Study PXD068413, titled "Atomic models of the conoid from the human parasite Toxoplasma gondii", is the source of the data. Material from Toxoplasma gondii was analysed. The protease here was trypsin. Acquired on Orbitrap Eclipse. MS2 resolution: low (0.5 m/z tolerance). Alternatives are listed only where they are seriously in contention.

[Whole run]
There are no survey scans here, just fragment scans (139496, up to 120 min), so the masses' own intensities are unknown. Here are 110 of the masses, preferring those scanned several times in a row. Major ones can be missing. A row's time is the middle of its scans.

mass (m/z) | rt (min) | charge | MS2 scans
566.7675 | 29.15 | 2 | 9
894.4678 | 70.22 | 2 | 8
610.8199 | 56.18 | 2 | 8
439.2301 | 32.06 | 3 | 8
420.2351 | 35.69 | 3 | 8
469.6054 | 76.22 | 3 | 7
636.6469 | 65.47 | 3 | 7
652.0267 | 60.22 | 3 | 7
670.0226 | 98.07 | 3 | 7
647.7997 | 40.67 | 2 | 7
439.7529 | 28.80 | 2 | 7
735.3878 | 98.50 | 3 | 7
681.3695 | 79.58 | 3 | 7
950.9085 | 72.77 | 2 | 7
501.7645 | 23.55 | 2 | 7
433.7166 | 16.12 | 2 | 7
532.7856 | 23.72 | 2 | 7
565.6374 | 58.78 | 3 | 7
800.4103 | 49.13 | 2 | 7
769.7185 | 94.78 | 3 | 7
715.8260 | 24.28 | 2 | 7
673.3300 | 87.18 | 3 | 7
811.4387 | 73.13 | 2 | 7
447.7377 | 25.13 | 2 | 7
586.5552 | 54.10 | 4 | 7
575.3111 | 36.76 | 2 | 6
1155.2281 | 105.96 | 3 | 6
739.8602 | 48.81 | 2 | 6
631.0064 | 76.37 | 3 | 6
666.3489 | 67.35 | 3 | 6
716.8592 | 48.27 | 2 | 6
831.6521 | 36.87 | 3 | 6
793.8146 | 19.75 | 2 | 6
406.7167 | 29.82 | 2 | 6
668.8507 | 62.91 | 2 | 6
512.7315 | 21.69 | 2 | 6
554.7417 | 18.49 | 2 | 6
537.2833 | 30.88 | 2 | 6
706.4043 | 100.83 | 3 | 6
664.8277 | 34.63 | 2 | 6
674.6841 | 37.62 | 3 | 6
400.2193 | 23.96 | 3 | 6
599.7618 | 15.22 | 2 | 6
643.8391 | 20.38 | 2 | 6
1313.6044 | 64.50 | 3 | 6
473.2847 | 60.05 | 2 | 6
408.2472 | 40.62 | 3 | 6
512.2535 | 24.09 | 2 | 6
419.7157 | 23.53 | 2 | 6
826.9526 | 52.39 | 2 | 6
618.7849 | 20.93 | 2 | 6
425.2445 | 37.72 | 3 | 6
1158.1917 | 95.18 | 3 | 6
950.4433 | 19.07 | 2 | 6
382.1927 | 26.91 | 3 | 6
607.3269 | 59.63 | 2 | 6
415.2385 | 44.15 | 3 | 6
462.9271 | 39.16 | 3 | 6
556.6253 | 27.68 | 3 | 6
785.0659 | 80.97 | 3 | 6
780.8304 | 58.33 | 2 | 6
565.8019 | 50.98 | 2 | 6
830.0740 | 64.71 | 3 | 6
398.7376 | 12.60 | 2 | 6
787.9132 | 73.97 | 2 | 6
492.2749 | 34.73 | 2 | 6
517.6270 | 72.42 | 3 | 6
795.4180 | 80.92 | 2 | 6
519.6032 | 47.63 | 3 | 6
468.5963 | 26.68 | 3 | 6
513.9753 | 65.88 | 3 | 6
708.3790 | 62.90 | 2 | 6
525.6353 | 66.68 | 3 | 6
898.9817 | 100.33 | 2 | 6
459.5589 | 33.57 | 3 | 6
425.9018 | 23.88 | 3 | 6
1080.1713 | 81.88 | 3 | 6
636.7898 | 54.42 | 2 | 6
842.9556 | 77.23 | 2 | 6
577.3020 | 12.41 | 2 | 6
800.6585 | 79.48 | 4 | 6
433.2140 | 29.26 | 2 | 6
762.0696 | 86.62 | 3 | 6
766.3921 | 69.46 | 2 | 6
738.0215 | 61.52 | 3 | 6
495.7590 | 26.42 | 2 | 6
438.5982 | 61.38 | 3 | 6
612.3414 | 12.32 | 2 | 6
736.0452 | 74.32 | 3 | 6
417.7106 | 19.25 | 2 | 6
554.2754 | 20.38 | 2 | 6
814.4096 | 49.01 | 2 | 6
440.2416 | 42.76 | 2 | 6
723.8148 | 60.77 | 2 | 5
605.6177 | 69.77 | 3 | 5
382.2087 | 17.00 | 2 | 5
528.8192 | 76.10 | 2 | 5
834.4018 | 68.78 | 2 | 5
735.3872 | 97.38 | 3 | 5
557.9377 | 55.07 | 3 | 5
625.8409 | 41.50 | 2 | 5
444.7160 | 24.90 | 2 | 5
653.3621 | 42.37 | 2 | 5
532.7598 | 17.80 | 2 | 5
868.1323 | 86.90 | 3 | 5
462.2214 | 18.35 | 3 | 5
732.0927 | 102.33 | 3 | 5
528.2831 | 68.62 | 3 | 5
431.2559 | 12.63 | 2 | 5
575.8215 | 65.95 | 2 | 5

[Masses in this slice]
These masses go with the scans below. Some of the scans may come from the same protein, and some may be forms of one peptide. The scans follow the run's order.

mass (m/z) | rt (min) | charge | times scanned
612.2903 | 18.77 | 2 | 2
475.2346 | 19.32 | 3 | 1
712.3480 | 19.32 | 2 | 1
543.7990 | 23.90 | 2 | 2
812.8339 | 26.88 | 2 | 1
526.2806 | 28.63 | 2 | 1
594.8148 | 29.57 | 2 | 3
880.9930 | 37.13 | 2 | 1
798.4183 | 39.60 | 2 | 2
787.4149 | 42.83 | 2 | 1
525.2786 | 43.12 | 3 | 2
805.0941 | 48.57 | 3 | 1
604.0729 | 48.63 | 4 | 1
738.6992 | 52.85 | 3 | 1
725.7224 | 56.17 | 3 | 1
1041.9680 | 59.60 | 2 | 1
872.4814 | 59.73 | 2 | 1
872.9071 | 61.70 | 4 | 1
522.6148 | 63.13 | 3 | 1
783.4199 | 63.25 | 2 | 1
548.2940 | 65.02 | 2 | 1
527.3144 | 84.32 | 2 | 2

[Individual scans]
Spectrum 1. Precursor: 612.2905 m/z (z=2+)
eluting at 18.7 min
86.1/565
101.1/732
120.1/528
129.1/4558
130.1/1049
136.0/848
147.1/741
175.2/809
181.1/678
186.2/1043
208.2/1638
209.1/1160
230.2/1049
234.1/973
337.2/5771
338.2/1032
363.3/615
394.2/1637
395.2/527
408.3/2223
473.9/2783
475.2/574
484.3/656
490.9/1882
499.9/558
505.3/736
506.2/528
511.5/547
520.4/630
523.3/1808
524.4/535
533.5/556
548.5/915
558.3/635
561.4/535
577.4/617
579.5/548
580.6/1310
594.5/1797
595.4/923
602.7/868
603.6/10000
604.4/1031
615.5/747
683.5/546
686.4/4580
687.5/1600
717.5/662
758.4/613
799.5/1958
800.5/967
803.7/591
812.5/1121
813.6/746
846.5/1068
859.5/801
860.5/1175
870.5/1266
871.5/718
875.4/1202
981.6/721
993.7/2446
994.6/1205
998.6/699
Matched peaks:
mz,ion
147.1,y1
234.1,y2
394.2,y3
523.3,y4
686.4,y5
799.5,y6
870.5,y7
998.6,y8
499.9,y8++
548.5,y9++
129.1,y1-H2O
505.3,y4-H2O
981.6,y8-NH3
208.2,b2-H2O
337.2,b3-NH3
408.3,b4-NH3
520.4,b5-H2O
683.5,b6-H2O
812.5,b7-H2O
101.1,a1
603.6,p-H2O++
86.1,Imm-L/I
136.0,Imm-Y
395.2,y3 iso1
524.4,y4 iso1
687.5,y5 iso1
800.5,y6 iso1
871.5,y7 iso1
Top candidate: QPQALYEC(+57.02)SK
Certainty: 0.99
Protein: CRAL-TRIO domain-containing protein (TGME49_215160, A0A125YPS2)

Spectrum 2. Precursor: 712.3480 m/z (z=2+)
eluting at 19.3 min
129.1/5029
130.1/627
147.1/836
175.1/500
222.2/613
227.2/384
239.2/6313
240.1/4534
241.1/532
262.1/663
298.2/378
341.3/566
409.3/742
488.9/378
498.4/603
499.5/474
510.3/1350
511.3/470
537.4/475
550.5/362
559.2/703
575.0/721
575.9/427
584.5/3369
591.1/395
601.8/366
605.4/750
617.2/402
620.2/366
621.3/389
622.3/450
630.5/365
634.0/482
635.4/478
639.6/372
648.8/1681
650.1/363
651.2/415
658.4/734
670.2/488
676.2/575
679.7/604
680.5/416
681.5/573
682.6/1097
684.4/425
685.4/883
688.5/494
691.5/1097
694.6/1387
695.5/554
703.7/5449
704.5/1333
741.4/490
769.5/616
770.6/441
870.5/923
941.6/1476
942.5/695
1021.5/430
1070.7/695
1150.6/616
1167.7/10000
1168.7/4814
Matched peaks:
mz,ion
147.1,y1
262.1,y2
409.3,y3
510.3,y4
769.5,y6
870.5,y7
941.6,y8
1070.7,y9
1167.7,y10
584.5,y10++
648.8,y11++
1150.6,y10-NH3
239.2,b2-H2O
537.4,b5-NH3
703.7,p-H2O++
511.3,y4 iso1
942.5,y8 iso1
1168.7,y10 iso1
Top candidate: QKPEATC(+57.02)VTFDK
Certainty: 0.99
Protein: Pre-mRNA-processing factor 19 (TGME49_320210, A0A125YIX7)

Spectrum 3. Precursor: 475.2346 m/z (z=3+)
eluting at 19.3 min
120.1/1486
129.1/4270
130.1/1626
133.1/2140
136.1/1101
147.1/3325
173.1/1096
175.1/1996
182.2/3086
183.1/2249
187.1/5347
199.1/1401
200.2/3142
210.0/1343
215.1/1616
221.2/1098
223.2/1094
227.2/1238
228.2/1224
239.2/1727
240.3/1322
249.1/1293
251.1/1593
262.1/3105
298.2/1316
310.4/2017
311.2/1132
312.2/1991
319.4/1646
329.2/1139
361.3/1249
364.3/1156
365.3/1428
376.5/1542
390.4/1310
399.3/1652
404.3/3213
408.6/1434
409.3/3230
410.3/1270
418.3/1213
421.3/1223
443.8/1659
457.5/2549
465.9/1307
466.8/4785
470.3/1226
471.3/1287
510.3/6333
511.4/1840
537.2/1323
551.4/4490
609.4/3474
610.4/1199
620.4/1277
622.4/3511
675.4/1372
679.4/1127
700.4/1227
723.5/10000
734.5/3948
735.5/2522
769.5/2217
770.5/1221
Same neutral mass as scan 2, in a different charge state and at about the same time. Shared peaks include that scan's y1, y2, y3, y4 and y6.
Matched peaks:
mz,ion
147.1,y1
262.1,y2
409.3,y3
510.3,y4
609.4,y5
769.5,y6
471.3,y8++
239.2,b2-H2O
129.1,y1-H2O or b2++
120.1,Imm-F
410.3,y3 iso1
511.4,y4 iso1
610.4,y5 iso1
770.5,y6 iso1
Top candidate: QKPEATC(+57.02)VTFDK
Certainty: 0.99
Protein: Pre-mRNA-processing factor 19 (TGME49_320210, A0A125YIX7)

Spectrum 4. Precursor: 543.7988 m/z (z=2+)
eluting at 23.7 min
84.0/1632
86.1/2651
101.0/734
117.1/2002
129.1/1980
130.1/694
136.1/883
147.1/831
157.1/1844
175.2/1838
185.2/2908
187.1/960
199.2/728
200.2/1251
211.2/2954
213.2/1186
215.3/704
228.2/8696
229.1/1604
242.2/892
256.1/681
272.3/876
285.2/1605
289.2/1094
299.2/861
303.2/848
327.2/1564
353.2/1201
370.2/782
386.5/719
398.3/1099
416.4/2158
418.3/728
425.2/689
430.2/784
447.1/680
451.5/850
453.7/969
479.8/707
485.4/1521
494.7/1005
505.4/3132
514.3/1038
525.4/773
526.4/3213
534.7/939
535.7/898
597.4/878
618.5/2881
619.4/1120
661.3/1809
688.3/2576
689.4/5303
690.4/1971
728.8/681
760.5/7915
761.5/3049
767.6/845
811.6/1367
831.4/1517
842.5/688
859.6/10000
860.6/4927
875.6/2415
Matched peaks:
mz,ion
175.2,y1
289.2,y2
418.3,y3
505.4,y4
618.5,y5
689.4,y6
760.5,y7
859.6,y8
430.2,y8++
228.2,b2
327.2,b3
398.3,b4
157.1,y1-H2O
272.3,y2-NH3
842.5,y8-NH3
211.2,b2-NH3
200.2,a2
299.2,a3
370.2,a4
534.7,p-H2O++
86.1,Imm-L/I
619.4,y5 iso1
690.4,y6 iso1
761.5,y7 iso1
860.6,y8 iso1
Top candidate: VQVAAISENR
Certainty: 0.99
Protein: CRAL-TRIO domain-containing protein (TGME49_215160, A0A125YPS2)

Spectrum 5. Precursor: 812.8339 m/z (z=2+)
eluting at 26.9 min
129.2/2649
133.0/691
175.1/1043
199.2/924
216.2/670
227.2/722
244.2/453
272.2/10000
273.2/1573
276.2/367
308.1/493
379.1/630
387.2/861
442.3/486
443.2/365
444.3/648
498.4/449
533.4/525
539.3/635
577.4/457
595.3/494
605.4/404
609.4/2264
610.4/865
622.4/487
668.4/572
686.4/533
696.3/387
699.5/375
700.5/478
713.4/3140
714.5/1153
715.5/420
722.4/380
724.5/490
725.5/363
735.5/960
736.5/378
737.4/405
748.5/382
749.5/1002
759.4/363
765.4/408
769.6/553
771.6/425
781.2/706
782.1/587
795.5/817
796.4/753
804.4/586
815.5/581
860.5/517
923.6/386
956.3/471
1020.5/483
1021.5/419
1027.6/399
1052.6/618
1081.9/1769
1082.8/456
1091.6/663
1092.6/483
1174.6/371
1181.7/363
Matched peaks:
mz,ion
175.1,y1
272.2,y2
444.3,y4
713.4,y7
860.5,y8
1020.5,y9
1091.6,y10
227.2,b2
605.4,b5
765.4,b6
696.3,y7-NH3
199.2,a2
577.4,a5
737.4,a6
387.2,y3 or b3
714.5,y7 iso1
1092.6,y10 iso1
Top candidate: ILC(+57.02)M(+15.99)AC(+57.02)M(+15.99)PGDGDPR
Certainty: 0.99
Protein: SAG-related sequence SRS17B (SRS17B, A0A125YRK8)

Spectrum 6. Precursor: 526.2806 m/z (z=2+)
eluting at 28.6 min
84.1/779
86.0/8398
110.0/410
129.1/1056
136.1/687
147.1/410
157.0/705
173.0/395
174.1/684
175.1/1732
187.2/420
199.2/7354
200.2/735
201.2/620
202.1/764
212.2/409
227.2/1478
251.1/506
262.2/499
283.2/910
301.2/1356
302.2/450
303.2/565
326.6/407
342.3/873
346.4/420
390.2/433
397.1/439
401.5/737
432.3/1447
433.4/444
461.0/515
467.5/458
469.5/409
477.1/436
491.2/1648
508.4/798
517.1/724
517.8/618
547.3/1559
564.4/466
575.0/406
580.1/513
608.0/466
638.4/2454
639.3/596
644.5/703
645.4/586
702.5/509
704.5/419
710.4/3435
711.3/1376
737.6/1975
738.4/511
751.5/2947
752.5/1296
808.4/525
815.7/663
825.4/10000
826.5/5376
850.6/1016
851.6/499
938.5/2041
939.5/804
Matched peaks:
mz,ion
175.1,y1
262.2,y2
390.2,y3
491.2,y4
638.4,y5
751.5,y6
850.6,y7
469.5,y8++
202.1,b2
301.2,b3
283.2,b3-H2O
174.1,a2
86.0,Imm-L/I
639.3,y5 iso1
752.5,y6 iso1
851.6,y7 iso1
Top candidate: NSVLFTQSR
Certainty: 0.99
Protein: Uncharacterized protein (TGME49_265180, A0A125YTR6)

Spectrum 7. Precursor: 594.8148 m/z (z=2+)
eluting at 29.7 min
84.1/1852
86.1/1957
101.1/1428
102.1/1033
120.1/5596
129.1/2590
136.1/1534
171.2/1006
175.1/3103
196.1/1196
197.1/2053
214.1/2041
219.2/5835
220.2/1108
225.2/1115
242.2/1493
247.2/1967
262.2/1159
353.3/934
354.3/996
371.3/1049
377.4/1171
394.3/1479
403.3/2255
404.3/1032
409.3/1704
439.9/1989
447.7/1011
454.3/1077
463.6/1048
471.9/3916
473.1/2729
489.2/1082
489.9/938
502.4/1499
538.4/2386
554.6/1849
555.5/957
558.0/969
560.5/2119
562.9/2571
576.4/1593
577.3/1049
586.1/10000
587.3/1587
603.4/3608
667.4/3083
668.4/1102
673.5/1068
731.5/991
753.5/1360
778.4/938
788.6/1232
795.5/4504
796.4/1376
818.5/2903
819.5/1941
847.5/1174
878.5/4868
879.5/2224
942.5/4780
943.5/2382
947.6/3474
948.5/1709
Matched peaks:
mz,ion
175.1,y1
403.3,y3
502.4,y4
603.4,y5
731.5,y6
818.5,y7
947.6,y8
242.2,b2
371.3,b3
225.2,b2-NH3
353.3,b3-H2O
354.3,b3-NH3
101.1,a1
214.1,a2
586.1,p-H2O++
86.1,Imm-L/I
819.5,y7 iso1
948.5,y8 iso1
Top candidate: QLESQTVLDR
Certainty: 0.99
Protein: Uncharacterized protein (TGME49_265180, A0A125YTR6)

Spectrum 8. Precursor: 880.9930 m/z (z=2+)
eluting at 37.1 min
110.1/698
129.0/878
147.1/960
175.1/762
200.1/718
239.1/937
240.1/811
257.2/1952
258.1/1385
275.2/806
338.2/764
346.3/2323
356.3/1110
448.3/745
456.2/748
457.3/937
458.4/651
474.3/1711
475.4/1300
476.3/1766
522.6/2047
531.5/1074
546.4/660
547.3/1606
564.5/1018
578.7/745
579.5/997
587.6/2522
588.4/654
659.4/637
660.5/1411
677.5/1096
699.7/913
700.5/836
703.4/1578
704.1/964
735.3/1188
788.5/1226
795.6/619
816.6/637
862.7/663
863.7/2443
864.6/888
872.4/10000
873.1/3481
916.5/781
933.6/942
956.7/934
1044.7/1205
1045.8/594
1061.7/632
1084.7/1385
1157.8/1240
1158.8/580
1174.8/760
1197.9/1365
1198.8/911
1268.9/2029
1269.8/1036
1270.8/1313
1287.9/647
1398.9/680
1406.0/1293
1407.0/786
Matched peaks:
mz,ion
147.1,y1
275.2,y2
346.3,y3
474.3,y4
587.6,y5
956.7,y8
1084.7,y9
1197.9,y10
1268.9,y11
1406.0,y12
703.4,y12++
257.2,b2
356.3,b3
564.5,b5
677.5,b6
933.6,b8
1061.7,b9
531.5,b9++
1174.8,b10
1287.9,b11
456.2,y4-H2O
457.3,y4-NH3
239.1,b2-H2O
338.2,b3-H2O
476.3,b4-NH3
546.4,b5-H2O
547.3,b5-NH3
659.4,b6-H2O
660.5,b6-NH3
788.5,b7-NH3
916.5,b8-NH3
1044.7,b9-NH3
1157.8,b10-NH3
1270.8,b11-NH3
1398.9,b12-NH3
872.4,p-H2O++
110.1,Imm-H
1045.8,b9-NH3 iso1
1158.8,b10-NH3 iso1
1198.8,y10 iso1
1407.0,y12 iso1
Top candidate: QQVHALQQQLLQAQK
Certainty: 0.99
Protein: Pre-mRNA-processing factor 19 (TGME49_320210, A0A125YIX7)

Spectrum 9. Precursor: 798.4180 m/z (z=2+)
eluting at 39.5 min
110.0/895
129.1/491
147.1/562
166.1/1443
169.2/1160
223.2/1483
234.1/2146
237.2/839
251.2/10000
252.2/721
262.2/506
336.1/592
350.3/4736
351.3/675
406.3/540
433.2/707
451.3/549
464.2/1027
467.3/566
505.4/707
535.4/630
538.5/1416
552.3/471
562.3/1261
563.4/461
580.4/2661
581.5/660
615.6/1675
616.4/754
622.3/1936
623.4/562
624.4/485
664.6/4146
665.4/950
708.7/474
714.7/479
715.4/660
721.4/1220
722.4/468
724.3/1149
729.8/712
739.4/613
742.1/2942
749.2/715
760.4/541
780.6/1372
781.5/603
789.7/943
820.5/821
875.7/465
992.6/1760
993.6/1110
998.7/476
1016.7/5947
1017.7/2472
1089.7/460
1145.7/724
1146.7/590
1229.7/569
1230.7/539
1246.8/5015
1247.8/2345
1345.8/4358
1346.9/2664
Matched peaks:
mz,ion
147.1,y1
262.2,y2
464.2,y4
535.4,y5
622.3,y6
721.4,y7
820.5,y8
1016.7,y10
1145.7,y11
1246.8,y12
1345.8,y13
742.1,y14++
251.2,b2
350.3,b3
451.3,b4
580.4,b5
875.7,b8
129.1,y1-H2O
998.7,y10-H2O
1229.7,y12-NH3
664.6,y13-H2O++
433.2,b4-H2O
562.3,b5-H2O
223.2,a2
552.3,a5
789.7,p-H2O++
110.0,Imm-H
351.3,b3 iso1
581.5,b5 iso1
623.4,y6 iso1
722.4,y7 iso1
1017.7,y10 iso1
1146.7,y11 iso1
1230.7,y12-NH3 iso1
1247.8,y12 iso1
1346.9,y13 iso1
Top candidate: LHVTEPVVVSASDDK
Certainty: 0.98
Protein: Pre-mRNA-processing factor 19 (TGME49_320210, A0A125YIX7)

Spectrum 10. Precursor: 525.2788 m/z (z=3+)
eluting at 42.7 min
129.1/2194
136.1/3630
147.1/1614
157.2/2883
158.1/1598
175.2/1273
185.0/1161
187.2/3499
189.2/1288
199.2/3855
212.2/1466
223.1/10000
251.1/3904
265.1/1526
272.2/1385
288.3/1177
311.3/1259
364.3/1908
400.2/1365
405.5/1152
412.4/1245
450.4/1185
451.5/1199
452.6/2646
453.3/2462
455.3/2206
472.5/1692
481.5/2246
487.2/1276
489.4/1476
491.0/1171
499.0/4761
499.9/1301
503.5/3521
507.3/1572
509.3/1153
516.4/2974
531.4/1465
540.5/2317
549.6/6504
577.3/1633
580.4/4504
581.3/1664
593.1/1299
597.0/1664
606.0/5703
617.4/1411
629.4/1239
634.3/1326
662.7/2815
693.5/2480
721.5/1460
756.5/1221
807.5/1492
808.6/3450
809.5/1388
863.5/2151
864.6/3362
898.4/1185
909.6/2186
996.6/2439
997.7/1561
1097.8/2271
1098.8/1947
Matched peaks:
mz,ion
175.2,y1
272.2,y2
400.2,y3
721.5,y6
808.6,y7
909.6,y8
455.3,y8++
996.6,y9
499.0,y9++
1097.8,y10
549.6,y10++
606.0,y11++
662.7,y12++
251.1,b2
364.3,b3
157.2,y1-H2O
223.1,a2
136.1,Imm-Y
809.5,y7 iso1
997.7,y9 iso1
1098.8,y10 iso1
Top candidate: SYLITSTSSFSKPR
Certainty: 0.99
Protein: SAG-related sequence SRS17B (SRS17B, A0A125YRK8)

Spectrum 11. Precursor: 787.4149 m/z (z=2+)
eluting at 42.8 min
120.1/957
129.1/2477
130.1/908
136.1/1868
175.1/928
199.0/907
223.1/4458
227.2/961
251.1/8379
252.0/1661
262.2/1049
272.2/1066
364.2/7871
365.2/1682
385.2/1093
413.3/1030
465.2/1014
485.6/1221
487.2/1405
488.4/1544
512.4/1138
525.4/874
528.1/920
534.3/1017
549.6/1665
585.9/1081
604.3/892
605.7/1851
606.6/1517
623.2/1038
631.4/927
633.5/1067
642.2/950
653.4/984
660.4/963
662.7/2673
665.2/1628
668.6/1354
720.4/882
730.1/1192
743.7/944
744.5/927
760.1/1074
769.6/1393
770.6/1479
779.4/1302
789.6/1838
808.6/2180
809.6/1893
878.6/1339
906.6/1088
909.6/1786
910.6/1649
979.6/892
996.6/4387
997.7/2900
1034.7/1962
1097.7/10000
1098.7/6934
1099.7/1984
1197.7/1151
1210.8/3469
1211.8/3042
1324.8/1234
Same neutral mass as scan 10, at another charge and at about the same time. Recurring here: that scan's y1, y2, y7, y8, y9, y10, y10++ and y12++.
Matched peaks:
mz,ion
175.1,y1
272.2,y2
808.6,y7
909.6,y8
996.6,y9
1097.7,y10
549.6,y10++
1210.8,y11
662.7,y12++
251.1,b2
364.2,b3
979.6,y9-NH3
223.1,a2
120.1,Imm-F
136.1,Imm-Y
365.2,b3 iso1
997.7,y9 iso1
1098.7,y10 iso1
1211.8,y11 iso1
Top candidate: SYLITSTSSFSKPR
Certainty: 0.99
Protein: SAG-related sequence SRS17B (SRS17B, A0A125YRK8)

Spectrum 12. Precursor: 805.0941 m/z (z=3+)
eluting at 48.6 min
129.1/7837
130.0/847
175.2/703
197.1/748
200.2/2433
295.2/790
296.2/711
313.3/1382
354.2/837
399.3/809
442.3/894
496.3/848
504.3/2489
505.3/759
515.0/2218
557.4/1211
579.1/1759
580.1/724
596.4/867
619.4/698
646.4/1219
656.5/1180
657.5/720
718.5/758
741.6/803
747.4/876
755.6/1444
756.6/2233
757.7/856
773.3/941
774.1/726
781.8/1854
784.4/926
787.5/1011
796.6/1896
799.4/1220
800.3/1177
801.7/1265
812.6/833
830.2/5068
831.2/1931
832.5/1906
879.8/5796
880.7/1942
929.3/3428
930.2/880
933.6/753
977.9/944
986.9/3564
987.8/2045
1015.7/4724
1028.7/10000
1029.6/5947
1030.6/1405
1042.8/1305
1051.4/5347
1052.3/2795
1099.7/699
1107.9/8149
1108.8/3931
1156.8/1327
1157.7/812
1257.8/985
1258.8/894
Matched peaks:
mz,ion
175.2,y1
504.3,y4
619.4,y5
718.5,y6
832.5,y7
1028.7,y9
515.0,y9++
1156.8,y10
579.1,y10++
801.7,y15++
830.2,y16++
879.8,y17++
929.3,y18++
986.9,y19++
1051.4,y20++
1107.9,y21++
781.8,y22+++
200.2,b2
313.3,b3
442.3,b4
557.4,b5
656.5,b6
755.6,b7
812.6,b8
1257.8,b13
747.4,b22+++
399.3,y3-H2O
295.2,b3-H2O
799.4,p-H2O+++
505.3,y4 iso1
1029.6,y9 iso1
1157.7,y10 iso1
1258.8,b13 iso1
Top candidate: AKLEDVVGSGSTIKPVNVDSQNR
Certainty: 0.99
Protein: SAG-related sequence SRS17B (SRS17B, A0A125YRK8)

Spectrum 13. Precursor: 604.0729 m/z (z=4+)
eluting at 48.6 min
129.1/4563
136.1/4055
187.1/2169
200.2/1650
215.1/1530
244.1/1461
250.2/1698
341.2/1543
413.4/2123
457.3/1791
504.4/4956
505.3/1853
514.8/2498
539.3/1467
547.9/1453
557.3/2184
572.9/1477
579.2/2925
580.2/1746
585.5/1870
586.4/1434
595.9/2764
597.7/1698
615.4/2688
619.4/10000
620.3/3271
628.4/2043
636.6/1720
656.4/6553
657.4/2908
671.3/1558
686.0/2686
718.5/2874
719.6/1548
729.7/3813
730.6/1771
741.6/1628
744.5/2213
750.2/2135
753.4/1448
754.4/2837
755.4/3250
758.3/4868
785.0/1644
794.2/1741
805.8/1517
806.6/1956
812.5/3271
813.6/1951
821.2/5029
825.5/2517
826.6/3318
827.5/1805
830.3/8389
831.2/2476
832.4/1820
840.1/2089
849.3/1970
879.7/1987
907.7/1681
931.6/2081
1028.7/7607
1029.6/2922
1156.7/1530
Same neutral mass as scan 12, in a different charge state and at about the same time. Shared peaks include scan 12's y4, y5, y6, y9, y9++, y10, y16++ and y17++.
Matched peaks:
mz,ion
504.4,y4
619.4,y5
718.5,y6
931.6,y8
1028.7,y9
514.8,y9++
1156.7,y10
686.0,y12++
729.7,y13++
758.3,y14++
830.3,y16++
879.7,y17++
200.2,b2
557.3,b5
656.4,b6
812.5,b8
572.9,b12++
821.2,y16-H2O++
539.3,b5-H2O
628.4,a6
505.3,y4 iso1
620.3,y5 iso1
657.4,b6 iso1
719.6,y6 iso1
813.6,b8 iso1
1029.6,y9 iso1
Top candidate: AKLEDVVGSGSTIKPVNVDSQNR
Certainty: 0.99
Protein: SAG-related sequence SRS17B (SRS17B, A0A125YRK8)

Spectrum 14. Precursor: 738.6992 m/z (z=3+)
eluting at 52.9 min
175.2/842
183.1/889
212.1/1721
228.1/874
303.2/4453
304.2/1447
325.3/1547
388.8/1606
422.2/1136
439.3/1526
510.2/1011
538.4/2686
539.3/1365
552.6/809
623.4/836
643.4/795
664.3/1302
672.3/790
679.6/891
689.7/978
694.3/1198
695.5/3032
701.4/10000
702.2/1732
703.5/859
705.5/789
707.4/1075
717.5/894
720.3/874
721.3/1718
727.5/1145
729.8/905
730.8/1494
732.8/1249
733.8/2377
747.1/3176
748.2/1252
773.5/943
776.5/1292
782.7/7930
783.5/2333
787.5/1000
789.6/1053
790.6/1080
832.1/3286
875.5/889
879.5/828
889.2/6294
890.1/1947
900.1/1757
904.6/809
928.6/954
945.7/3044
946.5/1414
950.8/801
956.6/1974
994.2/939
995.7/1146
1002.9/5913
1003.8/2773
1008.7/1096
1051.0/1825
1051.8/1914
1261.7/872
Matched peaks:
mz,ion
175.2,y1
303.2,y2
776.5,y6
388.8,y6++
538.4,y9++
703.5,y12++
747.1,y13++
782.7,y14++
832.1,y15++
889.2,y16++
945.7,y17++
1002.9,y18++
1051.0,y19++
701.4,y19+++
325.3,b3
720.3,b14++
956.6,b18++
672.3,y5-NH3
705.5,b7-NH3
183.1,a2
623.4,a6
732.8,p-H2O+++
Top candidate: IPNLNVASQSDALDSRDDQR
Certainty: 0.99
Protein: Transmembrane protein (TGRH88_035100, A0A7J6K742)

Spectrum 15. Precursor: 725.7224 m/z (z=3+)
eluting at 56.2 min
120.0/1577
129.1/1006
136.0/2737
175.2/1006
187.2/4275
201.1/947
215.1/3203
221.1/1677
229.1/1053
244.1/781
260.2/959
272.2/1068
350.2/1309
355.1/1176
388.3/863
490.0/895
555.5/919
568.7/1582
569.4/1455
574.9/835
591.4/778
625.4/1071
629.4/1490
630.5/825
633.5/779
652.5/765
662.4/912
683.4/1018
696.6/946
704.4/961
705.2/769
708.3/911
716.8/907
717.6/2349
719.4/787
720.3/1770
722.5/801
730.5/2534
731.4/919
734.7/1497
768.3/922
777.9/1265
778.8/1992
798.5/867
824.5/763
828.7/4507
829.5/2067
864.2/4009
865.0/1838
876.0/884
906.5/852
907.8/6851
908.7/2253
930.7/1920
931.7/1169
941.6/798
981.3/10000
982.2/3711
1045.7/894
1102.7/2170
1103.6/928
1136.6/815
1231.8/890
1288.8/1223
Matched peaks:
mz,ion
175.2,y1
734.7,y13++
777.9,y14++
828.7,y15++
864.2,y16++
907.8,y17++
981.3,y18++
215.1,b2
708.3,b7
730.5,b14++
941.6,b18-H2O++
187.2,a2
120.0,Imm-F
Top candidate: TLFSATSSIRPGQLQQSPTR
Certainty: 0.99
Protein: Uncharacterized protein (TGME49_212090, S8GEJ3)

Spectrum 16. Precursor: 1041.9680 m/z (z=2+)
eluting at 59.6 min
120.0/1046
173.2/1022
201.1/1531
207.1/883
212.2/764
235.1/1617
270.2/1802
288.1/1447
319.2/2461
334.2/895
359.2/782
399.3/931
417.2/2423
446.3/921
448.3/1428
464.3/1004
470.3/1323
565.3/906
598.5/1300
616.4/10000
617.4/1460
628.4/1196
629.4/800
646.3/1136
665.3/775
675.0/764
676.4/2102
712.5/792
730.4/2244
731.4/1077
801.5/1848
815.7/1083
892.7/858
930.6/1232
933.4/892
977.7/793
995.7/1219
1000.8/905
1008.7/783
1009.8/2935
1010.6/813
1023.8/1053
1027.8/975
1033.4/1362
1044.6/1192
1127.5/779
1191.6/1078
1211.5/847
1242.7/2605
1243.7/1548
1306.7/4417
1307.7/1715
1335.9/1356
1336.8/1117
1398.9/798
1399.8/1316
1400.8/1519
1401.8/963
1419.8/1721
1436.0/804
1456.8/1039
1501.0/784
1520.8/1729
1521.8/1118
Matched peaks:
mz,ion
319.2,y3
448.3,y4
616.4,y6
730.4,y7
801.5,y8
930.6,y9
1044.6,y10
1191.6,y11
1306.7,y12
1419.8,y13
1520.8,y14
201.1,b2
288.1,b3
892.7,b8
712.5,y7-H2O
270.2,b3-H2O
417.2,b4-H2O
646.3,b6-H2O
173.2,a2
1033.4,p-H2O++
120.0,Imm-F
617.4,y6 iso1
731.4,y7 iso1
1307.7,y12 iso1
1521.8,y14 iso1
Top candidate: SLSFQTIDM(+15.99)NEANPAEGDK
Certainty: 0.99
Protein: Pre-mRNA-processing factor 19 (TGME49_320210, A0A125YIX7)

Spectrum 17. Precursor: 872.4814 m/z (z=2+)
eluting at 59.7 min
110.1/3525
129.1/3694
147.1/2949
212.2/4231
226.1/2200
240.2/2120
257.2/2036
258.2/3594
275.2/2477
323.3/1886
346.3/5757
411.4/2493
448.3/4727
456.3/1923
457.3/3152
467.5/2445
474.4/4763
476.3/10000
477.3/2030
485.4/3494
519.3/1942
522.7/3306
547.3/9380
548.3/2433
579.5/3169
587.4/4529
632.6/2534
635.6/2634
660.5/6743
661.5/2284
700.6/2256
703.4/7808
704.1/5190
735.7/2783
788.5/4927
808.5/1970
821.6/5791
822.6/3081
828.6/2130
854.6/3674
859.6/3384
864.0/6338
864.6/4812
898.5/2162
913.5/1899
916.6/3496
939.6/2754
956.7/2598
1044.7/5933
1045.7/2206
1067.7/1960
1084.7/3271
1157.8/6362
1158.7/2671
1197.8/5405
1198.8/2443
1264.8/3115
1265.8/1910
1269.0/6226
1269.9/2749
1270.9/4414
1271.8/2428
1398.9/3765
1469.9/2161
Relative to scan 8, this peptide measures about 17.02 Da lighter. Recurring here: that scan's y2, y3, y4, y5, y8, y9, y10 and y11. Shifted by that mass: scan 8's b2 to 240.2, b5 to 547.3, b6 to 660.5, b8 to 916.6, b9 to 1044.7.
Matched peaks:
mz,ion
147.1,y1
275.2,y2
346.3,y3
474.4,y4
587.4,y5
700.6,y6
828.6,y7
956.7,y8
1084.7,y9
1197.8,y10
1269.0,y11
240.2,b2
476.3,b4
547.3,b5
660.5,b6
788.5,b7
916.6,b8
1044.7,b9
1157.8,b10
579.5,b10++
1270.9,b11
1398.9,b12
1469.9,b13
735.7,b13++
129.1,y1-H2O
257.2,y2-H2O
939.6,y8-NH3
1067.7,y9-NH3
898.5,b8-H2O
212.2,a2
448.3,a4
519.3,a5
632.6,a6
864.0,p-H2O++
110.1,Imm-H
477.3,b4 iso1
548.3,b5 iso1
661.5,b6 iso1
1045.7,b9 iso1
1158.7,b10 iso1
1198.8,y10 iso1
1269.9,y11 iso1
1271.8,b11 iso1
Top candidate: (-17.03)-QQVHALQQQLLQAQK
Certainty: 0.99
Protein: Pre-mRNA-processing factor 19 (TGME49_320210, A0A125YIX7)

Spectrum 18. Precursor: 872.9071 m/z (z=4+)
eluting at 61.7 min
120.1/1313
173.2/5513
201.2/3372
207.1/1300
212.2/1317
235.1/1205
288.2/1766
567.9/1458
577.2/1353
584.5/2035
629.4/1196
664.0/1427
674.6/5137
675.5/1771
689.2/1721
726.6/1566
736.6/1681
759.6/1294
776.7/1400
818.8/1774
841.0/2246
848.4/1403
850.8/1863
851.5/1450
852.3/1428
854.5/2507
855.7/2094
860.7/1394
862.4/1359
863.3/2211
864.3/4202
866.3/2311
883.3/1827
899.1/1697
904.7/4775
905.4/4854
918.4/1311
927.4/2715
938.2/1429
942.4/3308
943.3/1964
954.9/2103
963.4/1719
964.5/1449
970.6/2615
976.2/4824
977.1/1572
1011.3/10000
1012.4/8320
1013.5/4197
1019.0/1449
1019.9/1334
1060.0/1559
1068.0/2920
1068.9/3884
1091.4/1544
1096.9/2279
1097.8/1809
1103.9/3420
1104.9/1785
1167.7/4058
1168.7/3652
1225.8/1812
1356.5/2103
Matched peaks:
mz,ion
1167.7,y10
584.5,y10++
776.7,y13++
862.4,y15++
927.4,y16++
1011.3,y18++
674.6,y18+++
1068.0,y19++
1103.9,y20++
866.3,y23+++
1356.5,y24++
904.7,y24+++
942.4,y25+++
976.2,y26+++
201.2,b2
288.2,b3
818.8,b15++
883.3,b16++
173.2,a2
1096.9,b20++ or y29+++
120.1,Imm-F
1168.7,y10 iso1
Top candidate: SLSFQTIDM(+15.99)NEANPAEGDKQKPEATC(+57.02)VTFDK isolated at M+1
Certainty: 0.85
Protein: Pre-mRNA-processing factor 19 (TGME49_320210, A0A125YIX7)

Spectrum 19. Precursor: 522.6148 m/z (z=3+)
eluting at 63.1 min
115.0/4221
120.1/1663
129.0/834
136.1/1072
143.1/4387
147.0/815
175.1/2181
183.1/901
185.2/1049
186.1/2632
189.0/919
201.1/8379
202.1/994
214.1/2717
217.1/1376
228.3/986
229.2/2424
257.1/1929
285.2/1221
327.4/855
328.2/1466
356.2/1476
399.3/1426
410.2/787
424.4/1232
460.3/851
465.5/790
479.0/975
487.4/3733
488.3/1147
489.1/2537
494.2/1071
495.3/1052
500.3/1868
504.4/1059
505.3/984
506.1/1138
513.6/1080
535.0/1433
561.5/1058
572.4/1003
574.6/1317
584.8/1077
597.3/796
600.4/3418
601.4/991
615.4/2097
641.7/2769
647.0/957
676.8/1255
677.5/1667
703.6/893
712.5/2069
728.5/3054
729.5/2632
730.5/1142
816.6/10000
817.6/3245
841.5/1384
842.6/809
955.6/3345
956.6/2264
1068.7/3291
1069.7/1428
Matched peaks:
mz,ion
500.3,y4
615.4,y5
728.5,y6
841.5,y7
955.6,y8
1068.7,y9
535.0,y9++
584.8,y10++
641.7,y11++
712.5,y13++
143.1,b2
285.2,b4
399.3,b5
597.3,y5-H2O
703.6,y13-H2O++
842.6,y7 iso1
956.6,y8 iso1
1069.7,y9 iso1
Top candidate: AAAANVINLLDHTDK
Certainty: 0.99
Protein: Pre-mRNA-processing factor 19 (TGME49_320210, A0A125YIX7)

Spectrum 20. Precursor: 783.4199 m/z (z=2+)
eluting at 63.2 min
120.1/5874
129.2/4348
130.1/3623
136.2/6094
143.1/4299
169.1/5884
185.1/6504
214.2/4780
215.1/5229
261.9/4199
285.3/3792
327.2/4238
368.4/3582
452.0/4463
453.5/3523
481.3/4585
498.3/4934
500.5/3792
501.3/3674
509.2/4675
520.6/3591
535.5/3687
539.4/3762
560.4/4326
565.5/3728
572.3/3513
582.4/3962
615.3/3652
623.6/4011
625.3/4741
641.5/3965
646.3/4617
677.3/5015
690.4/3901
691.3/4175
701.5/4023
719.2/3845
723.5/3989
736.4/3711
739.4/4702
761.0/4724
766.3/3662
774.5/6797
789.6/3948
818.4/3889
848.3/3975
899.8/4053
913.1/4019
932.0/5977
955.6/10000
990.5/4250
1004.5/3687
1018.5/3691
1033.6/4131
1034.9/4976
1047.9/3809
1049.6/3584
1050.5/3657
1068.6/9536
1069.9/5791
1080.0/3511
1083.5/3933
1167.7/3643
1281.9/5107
Same neutral mass as scan 19, in a different charge state and at about the same time. Shared peaks include that scan's b2, b4, y5, y8, y9 and y11++.
Matched peaks:
mz,ion
615.3,y5
955.6,y8
1068.6,y9
1167.7,y10
1281.9,y11
641.5,y11++
143.1,b2
214.2,b3
285.3,b4
498.3,b6
129.2,y1-H2O
481.3,b6-NH3
774.5,p-H2O++
Top candidate: AAAANVINLLDHTDK
Certainty: 0.99
Protein: Pre-mRNA-processing factor 19 (TGME49_320210, A0A125YIX7)

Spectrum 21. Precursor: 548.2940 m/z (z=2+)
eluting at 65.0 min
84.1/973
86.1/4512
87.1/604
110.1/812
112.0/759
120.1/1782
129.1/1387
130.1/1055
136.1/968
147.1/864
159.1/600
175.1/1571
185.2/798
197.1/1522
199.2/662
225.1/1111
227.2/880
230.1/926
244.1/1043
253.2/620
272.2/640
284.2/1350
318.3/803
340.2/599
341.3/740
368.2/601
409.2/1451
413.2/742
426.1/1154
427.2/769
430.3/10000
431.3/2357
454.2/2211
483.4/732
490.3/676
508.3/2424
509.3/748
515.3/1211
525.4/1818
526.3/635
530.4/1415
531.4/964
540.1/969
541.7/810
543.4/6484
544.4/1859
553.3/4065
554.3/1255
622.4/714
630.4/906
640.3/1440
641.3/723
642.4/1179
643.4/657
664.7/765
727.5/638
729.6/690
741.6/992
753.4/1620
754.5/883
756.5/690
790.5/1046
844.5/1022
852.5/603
Matched peaks:
mz,ion
175.1,y1
430.3,y4
543.4,y5
272.2,y5++
642.4,y6
756.5,y7
112.0,b1
225.1,b2
340.2,b3
454.2,b4
553.3,b5
244.1,y2-H2O
413.2,y4-NH3
84.1,a1
197.1,a2
426.1,a4
86.1,Imm-L/I
431.3,y4 iso1
544.4,y5 iso1
554.3,b5 iso1
643.4,y6 iso1
Top candidate: (-17.03)-QIDNVLPASR
Certainty: 0.99
Protein: Pre-mRNA-processing factor 19 (TGME49_320210, A0A125YIX7)

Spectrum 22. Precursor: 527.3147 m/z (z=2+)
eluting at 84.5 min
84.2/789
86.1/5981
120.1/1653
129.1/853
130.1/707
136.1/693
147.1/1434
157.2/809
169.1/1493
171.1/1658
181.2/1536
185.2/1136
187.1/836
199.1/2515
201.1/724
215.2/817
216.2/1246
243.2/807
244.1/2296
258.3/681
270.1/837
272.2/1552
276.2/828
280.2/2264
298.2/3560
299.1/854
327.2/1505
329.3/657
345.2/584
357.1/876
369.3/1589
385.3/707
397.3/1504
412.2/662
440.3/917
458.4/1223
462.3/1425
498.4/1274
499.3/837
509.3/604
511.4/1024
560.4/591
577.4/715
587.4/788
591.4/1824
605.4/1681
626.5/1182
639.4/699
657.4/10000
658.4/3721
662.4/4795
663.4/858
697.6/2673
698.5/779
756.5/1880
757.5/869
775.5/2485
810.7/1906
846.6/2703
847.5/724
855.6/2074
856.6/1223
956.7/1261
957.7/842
Matched peaks: none
Top candidate: no peptide assigned

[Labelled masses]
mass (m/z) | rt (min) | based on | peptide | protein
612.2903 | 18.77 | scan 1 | QPQALYEC(+57.02)SK | CRAL-TRIO domain-containing protein (A0A125YPS2)
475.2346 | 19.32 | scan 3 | QKPEATC(+57.02)VTFDK | Pre-mRNA-processing factor 19 (A0A125YIX7)
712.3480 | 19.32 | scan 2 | QKPEATC(+57.02)VTFDK | Pre-mRNA-processing factor 19 (A0A125YIX7)
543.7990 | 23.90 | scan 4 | VQVAAISENR | CRAL-TRIO domain-containing protein (A0A125YPS2)
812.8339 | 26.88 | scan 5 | ILC(+57.02)M(+15.99)AC(+57.02)M(+15.99)PGDGDPR | SRS17B
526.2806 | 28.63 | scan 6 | NSVLFTQSR | Uncharacterized protein (A0A125YTR6)
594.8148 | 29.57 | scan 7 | QLESQTVLDR | Uncharacterized protein (A0A125YTR6)
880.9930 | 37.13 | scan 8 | QQVHALQQQLLQAQK | Pre-mRNA-processing factor 19 (A0A125YIX7)
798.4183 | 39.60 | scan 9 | LHVTEPVVVSASDDK | Pre-mRNA-processing factor 19 (A0A125YIX7)
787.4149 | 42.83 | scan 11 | SYLITSTSSFSKPR | SRS17B
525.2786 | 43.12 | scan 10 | SYLITSTSSFSKPR | SRS17B
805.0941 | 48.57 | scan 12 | AKLEDVVGSGSTIKPVNVDSQNR | SRS17B
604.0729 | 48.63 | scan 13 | AKLEDVVGSGSTIKPVNVDSQNR | SRS17B
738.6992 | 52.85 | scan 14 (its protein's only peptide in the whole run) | IPNLNVASQSDALDSRDDQR | Transmembrane protein (A0A7J6K742) (rests on one peptide)
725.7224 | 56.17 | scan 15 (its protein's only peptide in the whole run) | TLFSATSSIRPGQLQQSPTR | Uncharacterized protein (S8GEJ3) (rests on one peptide)
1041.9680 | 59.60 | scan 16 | SLSFQTIDM(+15.99)NEANPAEGDK | Pre-mRNA-processing factor 19 (A0A125YIX7)
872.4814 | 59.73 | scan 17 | (-17.03)-QQVHALQQQLLQAQK | Pre-mRNA-processing factor 19 (A0A125YIX7)
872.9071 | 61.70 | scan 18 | SLSFQTIDM(+15.99)NEANPAEGDKQKPEATC(+57.02)VTFDK isolated at M+1 | Pre-mRNA-processing factor 19 (A0A125YIX7)
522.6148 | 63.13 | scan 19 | AAAANVINLLDHTDK | Pre-mRNA-processing factor 19 (A0A125YIX7)
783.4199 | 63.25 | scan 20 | AAAANVINLLDHTDK | Pre-mRNA-processing factor 19 (A0A125YIX7)
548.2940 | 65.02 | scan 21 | (-17.03)-QIDNVLPASR | Pre-mRNA-processing factor 19 (A0A125YIX7)
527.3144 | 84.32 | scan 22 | unknown | -

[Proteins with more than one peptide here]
- Scans 1 and 4: 2 peptides of CRAL-TRIO domain-containing protein (TGME49_215160, A0A125YPS2). These scans cover residues 171-180 and 252-261 of its 269 residues.
- Scans 2, 3, 8, 9, 16, 17, 18, 19, 20 and 21: 7 peptides of Pre-mRNA-processing factor 19 (TGME49_320210, A0A125YIX7). These scans cover residues 130-144, 184-193, 262-276, 415-445 and 468-482 of its 515 residues.
- Scans 5, 10, 11, 12 and 13: 3 peptides of SAG-related sequence SRS17B (SRS17B, A0A125YRK8). These scans cover residues 258-280 and 285-312 of its 379 residues.
- Scans 6 and 7: 2 peptides of Uncharacterized protein (TGME49_265180, A0A125YTR6). These scans cover residues 391-399 and 432-441 of its 452 residues.